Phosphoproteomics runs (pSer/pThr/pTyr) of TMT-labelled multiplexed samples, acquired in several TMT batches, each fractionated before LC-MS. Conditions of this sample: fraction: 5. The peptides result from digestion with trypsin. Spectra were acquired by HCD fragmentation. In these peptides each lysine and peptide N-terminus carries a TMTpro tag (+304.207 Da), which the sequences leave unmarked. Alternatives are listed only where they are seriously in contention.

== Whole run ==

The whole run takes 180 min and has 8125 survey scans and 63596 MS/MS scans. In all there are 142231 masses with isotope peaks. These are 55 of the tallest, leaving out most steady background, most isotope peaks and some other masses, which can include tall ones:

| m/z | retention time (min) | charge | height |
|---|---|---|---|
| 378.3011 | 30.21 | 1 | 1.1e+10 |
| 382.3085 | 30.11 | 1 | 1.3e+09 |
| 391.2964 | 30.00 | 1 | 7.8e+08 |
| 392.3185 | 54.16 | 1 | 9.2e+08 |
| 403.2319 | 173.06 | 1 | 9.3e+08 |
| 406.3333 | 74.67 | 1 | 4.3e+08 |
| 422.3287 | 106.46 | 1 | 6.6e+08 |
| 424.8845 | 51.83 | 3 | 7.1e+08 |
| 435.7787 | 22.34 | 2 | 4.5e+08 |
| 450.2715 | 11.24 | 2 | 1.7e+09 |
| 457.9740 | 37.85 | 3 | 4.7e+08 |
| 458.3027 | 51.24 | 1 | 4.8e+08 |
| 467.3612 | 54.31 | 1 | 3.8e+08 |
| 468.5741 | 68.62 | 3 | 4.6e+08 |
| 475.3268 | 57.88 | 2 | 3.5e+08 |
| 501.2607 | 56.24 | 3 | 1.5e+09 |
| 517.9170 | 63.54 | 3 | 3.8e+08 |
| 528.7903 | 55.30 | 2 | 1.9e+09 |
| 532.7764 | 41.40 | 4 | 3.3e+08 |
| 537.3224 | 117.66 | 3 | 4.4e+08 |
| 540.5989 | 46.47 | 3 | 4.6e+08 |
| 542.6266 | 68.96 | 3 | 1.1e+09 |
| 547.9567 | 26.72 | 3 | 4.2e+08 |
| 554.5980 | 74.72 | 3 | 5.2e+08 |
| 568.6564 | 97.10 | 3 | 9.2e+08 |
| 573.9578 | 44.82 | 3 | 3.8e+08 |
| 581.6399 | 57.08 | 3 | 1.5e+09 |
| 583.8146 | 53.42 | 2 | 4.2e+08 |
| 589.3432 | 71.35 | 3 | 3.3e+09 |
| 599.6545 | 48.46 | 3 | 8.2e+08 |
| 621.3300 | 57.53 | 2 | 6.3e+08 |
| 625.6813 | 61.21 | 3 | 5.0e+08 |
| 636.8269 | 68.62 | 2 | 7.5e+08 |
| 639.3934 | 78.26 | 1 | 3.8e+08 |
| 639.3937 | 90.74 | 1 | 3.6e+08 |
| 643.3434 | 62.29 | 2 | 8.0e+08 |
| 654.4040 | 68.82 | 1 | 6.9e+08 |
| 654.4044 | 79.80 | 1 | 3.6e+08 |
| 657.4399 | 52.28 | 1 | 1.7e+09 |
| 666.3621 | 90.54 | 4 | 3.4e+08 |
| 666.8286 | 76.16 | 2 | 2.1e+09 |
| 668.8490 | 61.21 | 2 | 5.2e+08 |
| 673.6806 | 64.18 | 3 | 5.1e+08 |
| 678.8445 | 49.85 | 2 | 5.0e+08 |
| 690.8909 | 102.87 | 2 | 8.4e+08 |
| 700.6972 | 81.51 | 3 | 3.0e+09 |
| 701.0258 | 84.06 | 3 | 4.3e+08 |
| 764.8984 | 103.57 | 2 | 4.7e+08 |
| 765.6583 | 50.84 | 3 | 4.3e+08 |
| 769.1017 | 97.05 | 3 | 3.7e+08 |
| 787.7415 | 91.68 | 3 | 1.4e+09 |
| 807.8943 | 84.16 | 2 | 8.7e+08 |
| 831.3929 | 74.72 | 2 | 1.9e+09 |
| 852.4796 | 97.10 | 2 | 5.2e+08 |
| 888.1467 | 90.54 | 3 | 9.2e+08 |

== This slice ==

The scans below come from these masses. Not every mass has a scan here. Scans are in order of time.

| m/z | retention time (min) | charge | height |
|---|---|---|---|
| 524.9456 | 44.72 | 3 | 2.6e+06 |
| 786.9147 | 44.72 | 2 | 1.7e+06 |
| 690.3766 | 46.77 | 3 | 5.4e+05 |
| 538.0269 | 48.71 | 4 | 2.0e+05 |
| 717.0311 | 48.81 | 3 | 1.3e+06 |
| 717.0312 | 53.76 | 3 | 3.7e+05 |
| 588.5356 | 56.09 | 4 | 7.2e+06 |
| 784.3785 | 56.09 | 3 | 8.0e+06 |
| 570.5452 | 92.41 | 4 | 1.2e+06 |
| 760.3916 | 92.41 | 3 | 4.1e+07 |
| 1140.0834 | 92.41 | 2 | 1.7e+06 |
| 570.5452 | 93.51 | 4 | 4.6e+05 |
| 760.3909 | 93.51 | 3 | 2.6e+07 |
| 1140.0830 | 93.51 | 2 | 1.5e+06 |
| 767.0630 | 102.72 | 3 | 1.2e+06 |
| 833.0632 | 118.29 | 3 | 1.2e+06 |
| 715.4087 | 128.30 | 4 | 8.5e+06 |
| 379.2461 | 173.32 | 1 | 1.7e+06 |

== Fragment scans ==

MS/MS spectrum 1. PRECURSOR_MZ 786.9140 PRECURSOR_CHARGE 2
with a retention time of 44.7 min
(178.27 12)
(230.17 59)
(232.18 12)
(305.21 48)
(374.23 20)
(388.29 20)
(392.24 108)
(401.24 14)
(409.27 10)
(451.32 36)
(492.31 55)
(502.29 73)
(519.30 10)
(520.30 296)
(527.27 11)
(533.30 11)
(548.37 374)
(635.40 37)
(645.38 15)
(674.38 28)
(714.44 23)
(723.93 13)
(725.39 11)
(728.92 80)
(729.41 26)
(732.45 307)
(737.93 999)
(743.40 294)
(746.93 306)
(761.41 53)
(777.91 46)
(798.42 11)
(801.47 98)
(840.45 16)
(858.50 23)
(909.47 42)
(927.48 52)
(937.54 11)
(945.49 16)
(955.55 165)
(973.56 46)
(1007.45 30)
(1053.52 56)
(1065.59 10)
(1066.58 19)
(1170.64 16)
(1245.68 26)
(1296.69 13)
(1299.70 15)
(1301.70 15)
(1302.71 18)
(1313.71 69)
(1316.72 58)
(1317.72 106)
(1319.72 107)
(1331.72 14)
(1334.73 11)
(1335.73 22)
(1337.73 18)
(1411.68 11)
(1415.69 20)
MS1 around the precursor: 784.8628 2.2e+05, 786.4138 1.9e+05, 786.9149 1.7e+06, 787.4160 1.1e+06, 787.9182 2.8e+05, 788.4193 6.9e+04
Candidates, best first: {"SQPGS(+79.97)PSPK": "99%"}
Fragment assignments: 451.32 [y1]; 548.37 [y2]; 635.40 [y3]; 732.45 [y4]; 1053.52 [y7]; 527.27 [y7^2]; 392.24 [b1]; 520.30 [b2]; 674.38 [b4]; 714.44 [y4-H2O]; 801.47 [y5-H3PO4]; 401.24 [y5-H3PO4^2]; 858.50 [y6-H3PO4]; 955.55 [y7-H3PO4]; 502.29 [b2-H2O]; 743.40 [b5-H3PO4]; 840.45 [b6-H3PO4]; 927.48 [b7-H3PO4]; 1007.45 [b7-H2O]; 492.31 [a2]; 737.93 [parent-H3PO4^2]; 777.91 [parent-H2O^2]; 305.21 [intact tag]

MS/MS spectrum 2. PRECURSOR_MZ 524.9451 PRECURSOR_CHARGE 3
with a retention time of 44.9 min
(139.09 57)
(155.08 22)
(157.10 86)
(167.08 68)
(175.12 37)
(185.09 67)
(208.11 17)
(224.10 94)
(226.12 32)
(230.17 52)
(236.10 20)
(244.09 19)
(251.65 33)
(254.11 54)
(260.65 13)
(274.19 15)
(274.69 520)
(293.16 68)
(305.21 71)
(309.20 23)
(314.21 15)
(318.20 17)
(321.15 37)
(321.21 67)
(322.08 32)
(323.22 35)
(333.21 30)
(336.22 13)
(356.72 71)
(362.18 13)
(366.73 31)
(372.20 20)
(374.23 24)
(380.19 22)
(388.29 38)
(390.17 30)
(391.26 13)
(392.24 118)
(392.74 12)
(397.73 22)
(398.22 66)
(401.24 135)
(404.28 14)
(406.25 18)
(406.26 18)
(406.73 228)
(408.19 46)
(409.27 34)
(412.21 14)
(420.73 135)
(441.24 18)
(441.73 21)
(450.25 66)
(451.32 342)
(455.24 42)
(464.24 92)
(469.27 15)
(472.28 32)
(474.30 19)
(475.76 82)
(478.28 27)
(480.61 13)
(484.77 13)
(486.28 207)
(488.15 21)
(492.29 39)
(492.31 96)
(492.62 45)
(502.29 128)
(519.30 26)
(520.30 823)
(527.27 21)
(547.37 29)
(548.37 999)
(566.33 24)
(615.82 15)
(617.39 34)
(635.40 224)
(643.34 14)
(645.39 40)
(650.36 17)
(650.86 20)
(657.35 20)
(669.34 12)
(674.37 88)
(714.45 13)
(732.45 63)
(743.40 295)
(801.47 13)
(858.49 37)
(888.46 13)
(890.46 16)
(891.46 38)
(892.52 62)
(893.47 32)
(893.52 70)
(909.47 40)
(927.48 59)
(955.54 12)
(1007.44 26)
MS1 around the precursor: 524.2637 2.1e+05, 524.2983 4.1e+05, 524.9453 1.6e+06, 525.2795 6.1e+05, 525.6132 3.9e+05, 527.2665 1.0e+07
Same neutral mass as scan 1, at another charge and at about the same time. The peaks in common include that scan's b1, b2, b4, y1, y2, y3, y4 and y7^2.
Candidates, best first: {"SQPGS(+79.97)PSPK": "99%"}
Fragment assignments: 451.32 [y1]; 548.37 [y2]; 274.69 [y2^2]; 635.40 [y3]; 318.20 [y3^2]; 732.45 [y4]; 366.73 [y4^2]; 527.27 [y7^2]; 392.24 [b1]; 520.30 [b2]; 674.37 [b4]; 617.39 [y3-H2O]; 309.20 [y3-H2O^2]; 714.45 [y4-H2O]; 801.47 [y5-H3PO4]; 401.24 [y5-H3PO4^2]; 858.49 [y6-H3PO4]; 955.54 [y7-H3PO4]; 478.28 [y7-H3PO4^2]; 502.29 [b2-H2O]; 657.35 [b4-NH3]; 743.40 [b5-H3PO4]; 927.48 [b7-H3PO4]; 1007.44 [b7-H2O]; 492.31 [a2]; 492.29 [parent-H3PO4^3]; 155.08 [internal PG]; 157.10 [internal PS-CO]; 167.08 [internal PS-H2O]; 185.09 [internal PS]; 226.12 [internal QP]; 322.08 [internal PGS(+79.97)]; 305.21 [intact tag]; 492.62 [parent-H3PO4^3 iso1]

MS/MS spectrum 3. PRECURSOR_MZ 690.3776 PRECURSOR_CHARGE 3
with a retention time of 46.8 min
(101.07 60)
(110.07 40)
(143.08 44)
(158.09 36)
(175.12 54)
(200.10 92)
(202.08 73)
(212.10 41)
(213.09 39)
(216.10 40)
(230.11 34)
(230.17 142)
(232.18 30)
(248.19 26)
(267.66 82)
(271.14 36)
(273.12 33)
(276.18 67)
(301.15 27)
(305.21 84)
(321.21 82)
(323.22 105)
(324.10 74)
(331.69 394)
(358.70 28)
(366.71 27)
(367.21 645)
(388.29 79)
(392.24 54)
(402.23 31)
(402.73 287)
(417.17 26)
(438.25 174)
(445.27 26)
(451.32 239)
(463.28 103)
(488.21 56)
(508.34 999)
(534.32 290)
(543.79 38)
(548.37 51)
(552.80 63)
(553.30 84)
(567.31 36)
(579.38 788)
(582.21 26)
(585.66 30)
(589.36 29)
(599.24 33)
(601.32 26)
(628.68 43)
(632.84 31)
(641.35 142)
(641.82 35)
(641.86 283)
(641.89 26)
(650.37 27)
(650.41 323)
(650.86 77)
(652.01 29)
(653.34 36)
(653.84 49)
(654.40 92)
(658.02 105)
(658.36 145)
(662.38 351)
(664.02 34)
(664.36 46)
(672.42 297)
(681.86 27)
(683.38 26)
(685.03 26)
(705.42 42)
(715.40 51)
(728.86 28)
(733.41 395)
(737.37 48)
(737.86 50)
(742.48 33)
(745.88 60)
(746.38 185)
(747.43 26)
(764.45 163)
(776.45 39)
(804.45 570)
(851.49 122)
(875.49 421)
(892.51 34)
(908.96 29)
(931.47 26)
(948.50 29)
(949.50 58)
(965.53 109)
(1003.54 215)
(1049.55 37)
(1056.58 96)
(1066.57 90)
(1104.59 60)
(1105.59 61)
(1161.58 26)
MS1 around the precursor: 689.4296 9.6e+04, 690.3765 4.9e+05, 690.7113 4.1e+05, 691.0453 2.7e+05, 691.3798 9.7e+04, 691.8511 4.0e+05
Candidates, best first: {"SAAQAAAQTNSNAAGK": "99%"}
Fragment assignments: 451.32 [y1]; 508.34 [y2]; 579.38 [y3]; 650.41 [y4]; 764.45 [y5]; 851.49 [y6]; 965.53 [y7]; 1066.57 [y8]; 392.24 [b1]; 463.28 [b2]; 534.32 [b3]; 662.38 [b4]; 733.41 [b5]; 804.45 [b6]; 875.49 [b7]; 1003.54 [b8]; 1104.59 [b9]; 747.43 [y5-NH3]; 948.50 [y7-NH3]; 1049.55 [y8-NH3]; 445.27 [b2-H2O]; 715.40 [b5-H2O]; 705.42 [a5]; 776.45 [a6]; 143.08 [internal AA]; 200.10 [internal AQ]; 202.08 [internal NS]; 212.10 [internal QT-H2O]; 216.10 [internal TN]; 230.11 [internal QT]; 271.14 [internal AAQ]; 273.12 [internal SNA]; 301.15 [internal AQT]; 417.17 [internal TNSN]; 101.07 [imm. Q]; 305.21 [intact tag]; 1105.59 [b9 iso1]

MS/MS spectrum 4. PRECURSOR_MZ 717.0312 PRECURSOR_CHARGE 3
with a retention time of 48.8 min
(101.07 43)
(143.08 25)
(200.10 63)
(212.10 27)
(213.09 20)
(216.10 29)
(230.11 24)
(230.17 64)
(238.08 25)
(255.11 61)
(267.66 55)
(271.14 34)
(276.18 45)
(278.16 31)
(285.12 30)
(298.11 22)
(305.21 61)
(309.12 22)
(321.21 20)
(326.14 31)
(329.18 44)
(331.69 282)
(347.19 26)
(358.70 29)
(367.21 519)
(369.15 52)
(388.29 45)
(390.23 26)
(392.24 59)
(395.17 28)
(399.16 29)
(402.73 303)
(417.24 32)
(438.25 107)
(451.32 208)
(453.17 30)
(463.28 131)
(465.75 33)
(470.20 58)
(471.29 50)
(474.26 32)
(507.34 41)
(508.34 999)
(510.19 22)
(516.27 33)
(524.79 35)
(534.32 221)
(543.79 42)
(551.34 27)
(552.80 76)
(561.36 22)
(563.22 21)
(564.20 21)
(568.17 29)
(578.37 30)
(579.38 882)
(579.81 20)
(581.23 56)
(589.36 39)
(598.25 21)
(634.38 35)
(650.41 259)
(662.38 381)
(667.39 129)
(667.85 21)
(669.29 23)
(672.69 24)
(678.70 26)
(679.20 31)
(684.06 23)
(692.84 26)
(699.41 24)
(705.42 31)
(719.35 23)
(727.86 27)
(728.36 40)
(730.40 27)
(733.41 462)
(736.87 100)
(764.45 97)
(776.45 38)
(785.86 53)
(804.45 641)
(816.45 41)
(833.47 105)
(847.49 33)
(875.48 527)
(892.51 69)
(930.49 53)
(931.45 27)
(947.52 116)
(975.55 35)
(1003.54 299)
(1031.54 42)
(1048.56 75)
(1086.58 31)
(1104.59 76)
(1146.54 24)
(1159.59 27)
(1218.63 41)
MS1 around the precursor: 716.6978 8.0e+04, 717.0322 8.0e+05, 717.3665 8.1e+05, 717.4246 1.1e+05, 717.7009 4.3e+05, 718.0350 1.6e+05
Compared with scan 3, the neutral mass is about 79.96 Da heavier. Recurring here: that scan's b7, b8, b9, y1, y2, y3, y4 and y5. Moved by the same mass: that scan's y6 to 931.45, y8 to 1146.54.
Candidates, best first: {"SAAQAAAQTNS(+79.97)NAAGK": "99%"}
Fragment assignments: 451.32 [y1]; 508.34 [y2]; 579.38 [y3]; 650.41 [y4]; 764.45 [y5]; 931.45 [y6]; 1146.54 [y8]; 392.24 [b1]; 463.28 [b2]; 534.32 [b3]; 662.38 [b4]; 733.41 [b5]; 804.45 [b6]; 875.48 [b7]; 1003.54 [b8]; 1104.59 [b9]; 1218.63 [b10]; 561.36 [y3-H2O]; 833.47 [y6-H3PO4]; 417.24 [y6-H3PO4^2]; 947.52 [y7-H3PO4]; 474.26 [y7-H3PO4^2]; 1048.56 [y8-H3PO4]; 524.79 [y8-H3PO4^2]; 1086.58 [b9-H2O]; 634.38 [a4]; 705.42 [a5]; 776.45 [a6]; 847.49 [a7]; 975.55 [a8]; 143.08 [internal AA]; 200.10 [internal AQ]; 212.10 [internal QT-H2O]; 216.10 [internal TN]; 230.11 [internal QT]; 271.14 [internal AAQ]; 101.07 [imm. Q]; 305.21 [intact tag]

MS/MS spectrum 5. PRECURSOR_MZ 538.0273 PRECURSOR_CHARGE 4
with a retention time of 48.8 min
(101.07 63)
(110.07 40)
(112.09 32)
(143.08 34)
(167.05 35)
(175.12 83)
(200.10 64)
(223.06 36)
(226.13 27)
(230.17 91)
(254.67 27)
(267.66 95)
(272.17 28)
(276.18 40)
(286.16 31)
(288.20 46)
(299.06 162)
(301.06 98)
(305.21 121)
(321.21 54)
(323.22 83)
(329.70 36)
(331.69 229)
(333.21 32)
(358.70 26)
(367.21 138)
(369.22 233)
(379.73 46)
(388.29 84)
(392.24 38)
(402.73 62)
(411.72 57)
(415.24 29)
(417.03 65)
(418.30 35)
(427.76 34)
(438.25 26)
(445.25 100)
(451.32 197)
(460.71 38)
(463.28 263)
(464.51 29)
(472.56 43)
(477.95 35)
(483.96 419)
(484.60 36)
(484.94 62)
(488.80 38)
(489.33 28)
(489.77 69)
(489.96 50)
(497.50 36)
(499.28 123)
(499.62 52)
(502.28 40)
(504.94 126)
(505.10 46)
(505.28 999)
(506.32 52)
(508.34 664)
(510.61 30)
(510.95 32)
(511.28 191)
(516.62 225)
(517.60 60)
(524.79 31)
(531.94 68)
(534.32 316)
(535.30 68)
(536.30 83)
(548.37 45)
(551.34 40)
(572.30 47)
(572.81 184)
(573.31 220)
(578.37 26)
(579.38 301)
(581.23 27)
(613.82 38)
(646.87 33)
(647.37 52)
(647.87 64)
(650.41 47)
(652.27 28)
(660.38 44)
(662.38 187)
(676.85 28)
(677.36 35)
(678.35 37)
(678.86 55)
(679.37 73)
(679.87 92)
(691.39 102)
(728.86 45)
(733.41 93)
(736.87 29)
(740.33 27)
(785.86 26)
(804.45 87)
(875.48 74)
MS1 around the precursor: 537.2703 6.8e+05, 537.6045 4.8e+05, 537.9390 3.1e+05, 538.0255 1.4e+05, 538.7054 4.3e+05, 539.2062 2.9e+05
The same neutral mass as scan 4, in a different charge state and at about the same time. The peaks in common include that scan's b4, b5, b6, b7, y1, y2, y3 and y4.
Candidates, best first: {"SAAQAAAQTNS(+79.97)NAAGK": "70%", "SAAQAAAQT(+79.97)NSNAAGK": "30%"}
Fragment assignments, taking the likeliest candidate: 451.32 [y1]; 508.34 [y2]; 254.67 [y2^2]; 579.38 [y3]; 650.41 [y4]; 392.24 [b1]; 463.28 [b2]; 534.32 [b3]; 662.38 [b4]; 733.41 [b5]; 804.45 [b6]; 875.48 [b7]; 524.79 [y8-H3PO4^2]; 506.32 [a3]; 200.10 [internal AAG]; 101.07 [imm. Q]; 305.21 [intact tag]

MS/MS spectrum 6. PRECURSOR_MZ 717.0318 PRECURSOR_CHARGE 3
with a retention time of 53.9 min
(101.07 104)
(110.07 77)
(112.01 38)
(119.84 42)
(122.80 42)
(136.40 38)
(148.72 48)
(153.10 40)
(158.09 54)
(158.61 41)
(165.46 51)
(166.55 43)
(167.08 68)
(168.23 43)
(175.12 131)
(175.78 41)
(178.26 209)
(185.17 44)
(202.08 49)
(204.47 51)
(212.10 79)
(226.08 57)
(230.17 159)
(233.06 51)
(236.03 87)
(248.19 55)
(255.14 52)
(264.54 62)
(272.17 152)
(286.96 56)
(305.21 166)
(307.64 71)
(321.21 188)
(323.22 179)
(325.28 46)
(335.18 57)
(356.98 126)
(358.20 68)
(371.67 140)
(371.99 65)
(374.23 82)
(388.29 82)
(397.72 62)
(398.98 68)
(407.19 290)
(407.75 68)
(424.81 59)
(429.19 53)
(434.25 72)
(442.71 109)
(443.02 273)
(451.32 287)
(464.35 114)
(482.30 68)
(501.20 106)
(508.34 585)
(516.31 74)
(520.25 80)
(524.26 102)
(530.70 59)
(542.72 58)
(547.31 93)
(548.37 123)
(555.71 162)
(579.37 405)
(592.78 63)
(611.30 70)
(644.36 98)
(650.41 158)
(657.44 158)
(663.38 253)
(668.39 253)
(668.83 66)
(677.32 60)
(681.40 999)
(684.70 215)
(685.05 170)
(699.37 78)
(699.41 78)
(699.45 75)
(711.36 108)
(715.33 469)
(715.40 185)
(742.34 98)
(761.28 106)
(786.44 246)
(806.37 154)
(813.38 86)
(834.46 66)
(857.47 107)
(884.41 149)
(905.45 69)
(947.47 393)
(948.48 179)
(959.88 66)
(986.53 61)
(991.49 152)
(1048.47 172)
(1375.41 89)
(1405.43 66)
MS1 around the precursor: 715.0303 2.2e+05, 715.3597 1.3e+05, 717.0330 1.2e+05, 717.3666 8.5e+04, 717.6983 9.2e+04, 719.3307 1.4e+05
The same precursor as scan 4, but 5 min later. A modification may sit on another residue here, which would move the fragments between the two sites. Shared peaks include that scan's y1, y2, y3 and y4.
Candidates, best first: {"S(+79.97)AAQAAAQTNSNAAGK": "95%"}
Fragment assignments: 451.32 [y1]; 508.34 [y2]; 579.37 [y3]; 650.41 [y4]; 742.34 [b4]; 813.38 [b5]; 884.41 [b6]; 834.46 [y6-NH3]; 516.31 [b3-H3PO4]; 644.36 [b4-H3PO4]; 715.40 [b5-H3PO4]; 786.44 [b6-H3PO4]; 857.47 [b7-H3PO4]; 711.36 [parent-NH3^3]; 101.07 [imm. Q]; 305.21 [intact tag]

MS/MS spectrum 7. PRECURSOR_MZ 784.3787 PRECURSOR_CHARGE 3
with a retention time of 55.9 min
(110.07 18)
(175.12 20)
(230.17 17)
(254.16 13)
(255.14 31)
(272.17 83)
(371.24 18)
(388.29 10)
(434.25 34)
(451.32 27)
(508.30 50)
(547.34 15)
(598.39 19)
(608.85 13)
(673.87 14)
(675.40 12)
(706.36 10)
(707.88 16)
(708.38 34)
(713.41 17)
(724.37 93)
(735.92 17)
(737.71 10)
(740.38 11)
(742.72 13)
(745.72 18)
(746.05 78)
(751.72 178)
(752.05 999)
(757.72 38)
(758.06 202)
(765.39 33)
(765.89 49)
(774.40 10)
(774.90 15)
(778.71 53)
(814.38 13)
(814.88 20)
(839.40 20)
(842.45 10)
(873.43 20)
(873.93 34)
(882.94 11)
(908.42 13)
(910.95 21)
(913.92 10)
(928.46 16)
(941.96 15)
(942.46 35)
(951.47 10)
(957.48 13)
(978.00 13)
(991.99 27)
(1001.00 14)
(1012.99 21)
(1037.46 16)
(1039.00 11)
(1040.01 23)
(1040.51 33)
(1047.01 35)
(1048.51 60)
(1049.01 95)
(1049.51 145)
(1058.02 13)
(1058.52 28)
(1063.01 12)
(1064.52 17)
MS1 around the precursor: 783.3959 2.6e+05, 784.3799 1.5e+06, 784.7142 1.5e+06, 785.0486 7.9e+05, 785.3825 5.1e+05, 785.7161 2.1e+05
Candidates, best first: {"EIQNGTLRES(+79.97)DSEHVPR": "98%"}
Fragment assignments: 175.12 [y1]; 272.17 [y2]; 371.24 [y3]; 508.30 [y4]; 724.37 [y6]; 839.40 [y7]; 434.25 [b1]; 547.34 [b2]; 675.40 [b3]; 608.85 [b8^2]; 814.38 [b11^2]; 254.16 [y2-H2O]; 255.14 [y2-NH3]; 706.36 [y6-H2O]; 908.42 [y8-H3PO4]; 1037.46 [y9-H3PO4]; 707.88 [b10-H3PO4^2]; 765.39 [b11-H3PO4^2]; 873.43 [b13-H3PO4^2]; 941.96 [b14-H3PO4^2]; 751.72 [parent-H3PO4^3]; 778.71 [parent-NH3^3]; 110.07 [imm. H]; 765.89 [b11-H3PO4^2 iso1]; 814.88 [b11^2 iso1]; 873.93 [b13-H3PO4^2 iso1]

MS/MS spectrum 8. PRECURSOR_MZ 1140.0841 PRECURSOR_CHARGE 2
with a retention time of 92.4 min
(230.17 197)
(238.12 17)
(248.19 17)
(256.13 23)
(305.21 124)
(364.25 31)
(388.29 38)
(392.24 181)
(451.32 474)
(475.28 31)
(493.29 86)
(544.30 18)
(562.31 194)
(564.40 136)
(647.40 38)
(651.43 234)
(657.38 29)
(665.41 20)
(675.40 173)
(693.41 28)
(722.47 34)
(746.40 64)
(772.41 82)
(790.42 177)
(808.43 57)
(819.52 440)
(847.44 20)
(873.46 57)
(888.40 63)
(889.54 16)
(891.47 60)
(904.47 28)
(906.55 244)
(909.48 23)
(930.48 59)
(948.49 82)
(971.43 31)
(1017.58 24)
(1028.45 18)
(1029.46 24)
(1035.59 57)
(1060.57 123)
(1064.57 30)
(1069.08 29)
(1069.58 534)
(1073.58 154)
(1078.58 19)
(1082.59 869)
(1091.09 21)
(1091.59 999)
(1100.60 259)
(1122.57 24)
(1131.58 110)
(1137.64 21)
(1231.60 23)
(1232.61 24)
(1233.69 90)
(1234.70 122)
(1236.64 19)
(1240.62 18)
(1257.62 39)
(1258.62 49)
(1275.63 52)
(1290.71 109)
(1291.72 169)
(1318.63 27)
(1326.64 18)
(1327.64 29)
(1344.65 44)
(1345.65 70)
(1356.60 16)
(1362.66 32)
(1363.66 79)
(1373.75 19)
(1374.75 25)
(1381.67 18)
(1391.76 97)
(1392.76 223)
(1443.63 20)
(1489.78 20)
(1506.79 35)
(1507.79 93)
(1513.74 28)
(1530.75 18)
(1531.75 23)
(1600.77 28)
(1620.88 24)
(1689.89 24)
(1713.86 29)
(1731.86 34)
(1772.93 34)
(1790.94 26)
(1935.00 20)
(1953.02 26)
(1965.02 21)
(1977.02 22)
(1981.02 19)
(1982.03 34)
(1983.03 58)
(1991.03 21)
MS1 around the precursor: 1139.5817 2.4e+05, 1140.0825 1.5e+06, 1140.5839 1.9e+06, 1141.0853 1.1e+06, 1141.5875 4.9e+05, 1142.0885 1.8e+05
Candidates, best first: {"STS(+79.97)IDTGPTESPASLK": "98%"}
Fragment assignments: 451.32 [y1]; 564.40 [y2]; 651.43 [y3]; 722.47 [y4]; 819.52 [y5]; 906.55 [y6]; 1035.59 [y7]; 1233.69 [y9]; 1290.71 [y10]; 1391.76 [y11]; 1506.79 [y12]; 392.24 [b1]; 493.29 [b2]; 888.40 [b5]; 1017.58 [y7-H2O]; 1373.75 [y11-H2O]; 475.28 [b2-H2O]; 562.31 [b3-H3PO4]; 675.40 [b4-H3PO4]; 790.42 [b5-H3PO4]; 891.47 [b6-H3PO4]; 971.43 [b6-H2O]; 948.49 [b7-H3PO4]; 1028.45 [b7-H2O]; 1275.63 [b10-H3PO4]; 1362.66 [b11-H3PO4]; 1530.75 [b13-H3PO4]; 364.25 [a1]; 1091.09 [parent-H3PO4^2]; 1131.58 [parent-NH3^2]; 238.12 [internal TGP-H2O]; 256.13 [internal TGP]; 305.21 [intact tag]; 1234.70 [y9 iso1]; 1291.72 [y10 iso1]; 1374.75 [y11-H2O iso1]; 1531.75 [b13-H3PO4 iso1]

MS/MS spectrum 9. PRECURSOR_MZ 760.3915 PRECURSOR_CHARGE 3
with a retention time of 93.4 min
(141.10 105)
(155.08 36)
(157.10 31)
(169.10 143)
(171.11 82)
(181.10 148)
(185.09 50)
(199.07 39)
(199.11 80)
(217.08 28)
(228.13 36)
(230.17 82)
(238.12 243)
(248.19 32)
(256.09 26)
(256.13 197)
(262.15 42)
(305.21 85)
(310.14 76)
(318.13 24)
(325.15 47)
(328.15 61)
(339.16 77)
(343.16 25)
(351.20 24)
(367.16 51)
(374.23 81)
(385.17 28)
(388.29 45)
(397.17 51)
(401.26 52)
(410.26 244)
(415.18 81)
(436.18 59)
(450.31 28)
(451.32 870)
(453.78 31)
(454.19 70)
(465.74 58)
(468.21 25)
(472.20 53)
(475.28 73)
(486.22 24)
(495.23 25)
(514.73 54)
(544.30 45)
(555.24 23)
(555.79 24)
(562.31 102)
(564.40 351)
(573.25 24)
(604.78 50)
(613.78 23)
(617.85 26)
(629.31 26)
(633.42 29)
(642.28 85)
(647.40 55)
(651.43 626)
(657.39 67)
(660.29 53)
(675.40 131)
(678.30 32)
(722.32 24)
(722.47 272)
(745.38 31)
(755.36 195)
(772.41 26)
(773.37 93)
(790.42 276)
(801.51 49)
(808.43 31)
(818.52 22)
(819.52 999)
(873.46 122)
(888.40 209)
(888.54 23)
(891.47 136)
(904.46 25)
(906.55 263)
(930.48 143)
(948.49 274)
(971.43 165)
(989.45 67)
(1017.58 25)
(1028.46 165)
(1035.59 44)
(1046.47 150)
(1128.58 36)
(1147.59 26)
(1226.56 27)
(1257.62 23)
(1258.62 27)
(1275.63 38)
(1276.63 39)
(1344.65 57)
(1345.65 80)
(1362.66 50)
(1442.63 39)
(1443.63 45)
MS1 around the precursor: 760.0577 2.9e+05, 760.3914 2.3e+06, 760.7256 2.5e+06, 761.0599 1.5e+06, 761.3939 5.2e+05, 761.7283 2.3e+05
The same neutral mass as scan 8, in a different charge state. A modification may sit on another residue here, which would move the fragments between the two sites. Shared peaks include scan 8's b5, y1, y2, y3, y4, y5, y6 and y7.
Candidates, best first: {"S(+79.97)TSIDTGPTESPASLK": "95%"}
Fragment assignments: 451.32 [y1]; 564.40 [y2]; 651.43 [y3]; 722.47 [y4]; 819.52 [y5]; 410.26 [y5^2]; 906.55 [y6]; 453.78 [y6^2]; 1035.59 [y7]; 573.25 [b2]; 660.29 [b3]; 773.37 [b4]; 888.40 [b5]; 989.45 [b6]; 1046.47 [b7]; 633.42 [y3-H2O]; 801.51 [y5-H2O]; 401.26 [y5-H2O^2]; 888.54 [y6-H2O]; 1017.58 [y7-H2O]; 745.38 [y12-NH3^2]; 475.28 [b2-H3PO4]; 562.31 [b3-H3PO4]; 642.28 [b3-H2O]; 675.40 [b4-H3PO4]; 755.36 [b4-H2O]; 790.42 [b5-H3PO4]; 891.47 [b6-H3PO4]; 971.43 [b6-H2O]; 948.49 [b7-H3PO4]; 1028.46 [b7-H2O]; 1226.56 [b9-H2O]; 1275.63 [b10-H3PO4]; 1362.66 [b11-H3PO4]; 1442.63 [b11-H2O]; 141.10 [internal PA-CO]; 155.08 [internal GP]; 157.10 [internal SP-CO]; 169.10 [internal PA]; 171.11 [internal PT-CO]; 181.10 [internal PT-H2O]; 185.09 [internal SP]; 199.07 [internal DT-H2O]; 199.11 [internal PT]; 217.08 [internal DT]; 238.12 [internal TGP-H2O]; 256.13 [internal TGP]; 310.14 [internal PTE-H2O]; 318.13 [internal TES]; 328.15 [internal PTE]; 343.16 [internal SPAS]; 385.17 [internal GPTE]; 415.18 [internal PTES]; 305.21 [intact tag]; 1276.63 [b10-H3PO4 iso1]; 1443.63 [b11-H2O iso1]

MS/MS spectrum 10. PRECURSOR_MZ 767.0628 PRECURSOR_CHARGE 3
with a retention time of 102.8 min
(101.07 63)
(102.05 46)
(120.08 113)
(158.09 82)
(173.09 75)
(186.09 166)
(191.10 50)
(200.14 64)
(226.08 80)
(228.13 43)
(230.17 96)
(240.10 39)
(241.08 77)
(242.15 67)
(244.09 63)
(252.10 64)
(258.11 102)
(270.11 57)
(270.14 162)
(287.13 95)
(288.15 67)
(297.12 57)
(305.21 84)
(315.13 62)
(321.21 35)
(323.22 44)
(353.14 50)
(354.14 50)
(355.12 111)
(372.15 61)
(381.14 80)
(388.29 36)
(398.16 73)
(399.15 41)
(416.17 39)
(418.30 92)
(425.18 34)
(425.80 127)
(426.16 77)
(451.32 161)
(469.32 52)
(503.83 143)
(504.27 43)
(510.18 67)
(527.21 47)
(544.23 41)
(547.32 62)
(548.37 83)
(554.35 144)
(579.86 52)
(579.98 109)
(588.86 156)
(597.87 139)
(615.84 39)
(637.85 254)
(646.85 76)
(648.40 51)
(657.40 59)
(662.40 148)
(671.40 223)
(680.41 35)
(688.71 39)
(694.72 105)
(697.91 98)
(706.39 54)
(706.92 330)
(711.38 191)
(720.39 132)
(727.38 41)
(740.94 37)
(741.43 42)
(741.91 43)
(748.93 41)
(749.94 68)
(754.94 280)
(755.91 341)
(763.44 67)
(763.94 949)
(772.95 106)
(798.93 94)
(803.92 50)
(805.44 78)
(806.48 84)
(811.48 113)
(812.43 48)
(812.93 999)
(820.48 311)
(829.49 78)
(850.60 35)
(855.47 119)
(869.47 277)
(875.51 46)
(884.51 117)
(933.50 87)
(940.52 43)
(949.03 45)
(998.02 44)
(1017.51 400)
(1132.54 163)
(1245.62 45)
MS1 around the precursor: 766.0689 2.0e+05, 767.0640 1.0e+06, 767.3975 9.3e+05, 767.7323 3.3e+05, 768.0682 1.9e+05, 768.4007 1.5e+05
Candidates, best first: {"LKSS(+79.97)TSFANIQENAT": "90%"}
Fragment assignments: 191.10 [y2]; 418.30 [b1]; 850.60 [b2]; 425.80 [b2^2]; 469.32 [b3^2]; 646.85 [b6^2]; 720.39 [b7^2]; 755.91 [b8^2]; 812.93 [b9^2]; 869.47 [b10^2]; 933.50 [b11^2]; 998.02 [b12^2]; 102.05 [y1-H2O]; 173.09 [y2-H2O]; 287.13 [y3-H2O]; 416.17 [y4-H2O]; 544.23 [y5-H2O]; 503.83 [b4-H3PO4^2]; 554.35 [b5-H3PO4^2]; 597.87 [b6-H3PO4^2]; 637.85 [b6-H2O^2]; 671.40 [b7-H3PO4^2]; 711.38 [b7-H2O^2]; 706.92 [b8-H3PO4^2]; 763.94 [b9-H3PO4^2]; 803.92 [b9-H2O^2]; 820.48 [b10-H3PO4^2]; 884.51 [b11-H3PO4^2]; 949.03 [b12-H3PO4^2]; 158.09 [internal AN-CO]; 186.09 [internal AN]; 200.14 [internal NI-CO]; 226.08 [internal EN-H2O]; 228.13 [internal NI]; 240.10 [internal QE-H2O]; 242.15 [internal IQ]; 244.09 [internal EN]; 258.11 [internal QE]; 297.12 [internal ENA-H2O]; 315.13 [internal ENA]; 354.14 [internal QEN-H2O]; 372.15 [internal QEN]; 101.07 [imm. Q]; 120.08 [imm. F]; 305.21 [intact tag]

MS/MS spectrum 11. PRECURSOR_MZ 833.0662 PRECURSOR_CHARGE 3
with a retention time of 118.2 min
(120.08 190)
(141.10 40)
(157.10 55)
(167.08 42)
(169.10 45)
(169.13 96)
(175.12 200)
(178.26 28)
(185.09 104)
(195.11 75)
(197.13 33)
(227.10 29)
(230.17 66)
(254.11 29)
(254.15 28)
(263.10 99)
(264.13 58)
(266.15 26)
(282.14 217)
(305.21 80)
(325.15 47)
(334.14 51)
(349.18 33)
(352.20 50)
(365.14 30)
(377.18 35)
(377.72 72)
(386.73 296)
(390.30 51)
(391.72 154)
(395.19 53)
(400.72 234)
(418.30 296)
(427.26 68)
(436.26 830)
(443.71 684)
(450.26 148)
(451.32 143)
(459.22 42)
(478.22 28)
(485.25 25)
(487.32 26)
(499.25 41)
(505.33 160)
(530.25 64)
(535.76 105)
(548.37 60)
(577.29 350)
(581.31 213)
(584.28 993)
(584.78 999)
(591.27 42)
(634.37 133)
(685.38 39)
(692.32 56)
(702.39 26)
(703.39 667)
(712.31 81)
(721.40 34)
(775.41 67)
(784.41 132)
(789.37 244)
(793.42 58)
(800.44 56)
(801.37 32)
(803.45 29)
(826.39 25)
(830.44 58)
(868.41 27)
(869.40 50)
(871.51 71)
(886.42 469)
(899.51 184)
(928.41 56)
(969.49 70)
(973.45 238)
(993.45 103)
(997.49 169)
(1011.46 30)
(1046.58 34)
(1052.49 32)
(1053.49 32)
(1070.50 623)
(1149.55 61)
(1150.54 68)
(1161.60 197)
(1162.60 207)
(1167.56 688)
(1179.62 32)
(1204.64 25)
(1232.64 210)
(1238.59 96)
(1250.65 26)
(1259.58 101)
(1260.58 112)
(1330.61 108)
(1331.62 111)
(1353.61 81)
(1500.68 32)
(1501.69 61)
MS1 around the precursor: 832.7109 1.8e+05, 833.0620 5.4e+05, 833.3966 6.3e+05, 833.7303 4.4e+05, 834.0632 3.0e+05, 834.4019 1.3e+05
Candidates, best first: {"LSES(+79.97)PVFDAPPSPPDSLSDR": "99%"}
Fragment assignments: 175.12 [y1]; 377.18 [y3]; 577.29 [y5]; 692.32 [y6]; 789.37 [y7]; 395.19 [y7^2]; 886.42 [y8]; 443.71 [y8^2]; 973.45 [y9]; 1070.50 [y10]; 535.76 [y10^2]; 1167.56 [y11]; 584.28 [y11^2]; 1238.59 [y12]; 1353.61 [y13]; 1500.68 [y14]; 418.30 [b1]; 505.33 [b2]; 634.37 [b3]; 801.37 [b4]; 997.49 [b6]; 1259.58 [b8]; 1330.61 [b9]; 868.41 [y8-H2O]; 869.40 [y8-NH3]; 478.22 [y9-H2O^2]; 1052.49 [y10-H2O]; 1149.55 [y11-H2O]; 1150.54 [y11-NH3]; 487.32 [b2-H2O]; 703.39 [b4-H3PO4]; 800.44 [b5-H3PO4]; 899.51 [b6-H3PO4]; 1046.58 [b7-H3PO4]; 1161.60 [b8-H3PO4]; 1232.64 [b9-H3PO4]; 390.30 [a1]; 969.49 [a6]; 141.10 [internal AP-CO]; 157.10 [internal PS-CO]; 167.08 [internal PS-H2O]; 169.10 [internal AP]; 169.13 [internal PV-CO]; 185.09 [internal PS]; 195.11 [internal PP]; 197.13 [internal PV]; 263.10 [internal FD]; 264.13 [internal PPS-H2O]; 266.15 [internal APP]; 282.14 [internal PPS]; 334.14 [internal FDA]; 459.22 [internal PVFD]; 530.25 [internal PVFDA]; 591.27 [internal PPSPPD]; 120.08 [imm. F]; 305.21 [intact tag]; 584.78 [y11^2 iso1]; 1053.49 [y10-H2O iso1]; 1162.60 [b8-H3PO4 iso1]; 1260.58 [b8 iso1]; 1331.62 [b9 iso1]

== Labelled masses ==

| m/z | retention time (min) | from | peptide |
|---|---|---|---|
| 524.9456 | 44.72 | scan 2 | SQPGS(+79.97)PSPK |
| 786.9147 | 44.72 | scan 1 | SQPGS(+79.97)PSPK |
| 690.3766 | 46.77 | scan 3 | SAAQAAAQTNSNAAGK |
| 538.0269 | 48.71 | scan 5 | SAAQAAAQTNS(+79.97)NAAGK (site uncertain) |
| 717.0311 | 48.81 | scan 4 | SAAQAAAQTNS(+79.97)NAAGK |
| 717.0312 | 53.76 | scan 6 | S(+79.97)AAQAAAQTNSNAAGK |
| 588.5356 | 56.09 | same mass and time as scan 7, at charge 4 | EIQNGTLRES(+79.97)DSEHVPR |
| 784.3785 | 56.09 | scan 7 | EIQNGTLRES(+79.97)DSEHVPR |
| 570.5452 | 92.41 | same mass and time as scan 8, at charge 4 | STS(+79.97)IDTGPTESPASLK |
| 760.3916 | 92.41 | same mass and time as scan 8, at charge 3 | STS(+79.97)IDTGPTESPASLK |
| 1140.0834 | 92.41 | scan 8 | STS(+79.97)IDTGPTESPASLK |
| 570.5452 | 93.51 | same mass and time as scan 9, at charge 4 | S(+79.97)TSIDTGPTESPASLK |
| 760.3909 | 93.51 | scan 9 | S(+79.97)TSIDTGPTESPASLK |
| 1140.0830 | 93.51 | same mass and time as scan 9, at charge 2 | S(+79.97)TSIDTGPTESPASLK |
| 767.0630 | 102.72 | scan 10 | LKSS(+79.97)TSFANIQENAT |
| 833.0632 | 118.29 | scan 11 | LSES(+79.97)PVFDAPPSPPDSLSDR |
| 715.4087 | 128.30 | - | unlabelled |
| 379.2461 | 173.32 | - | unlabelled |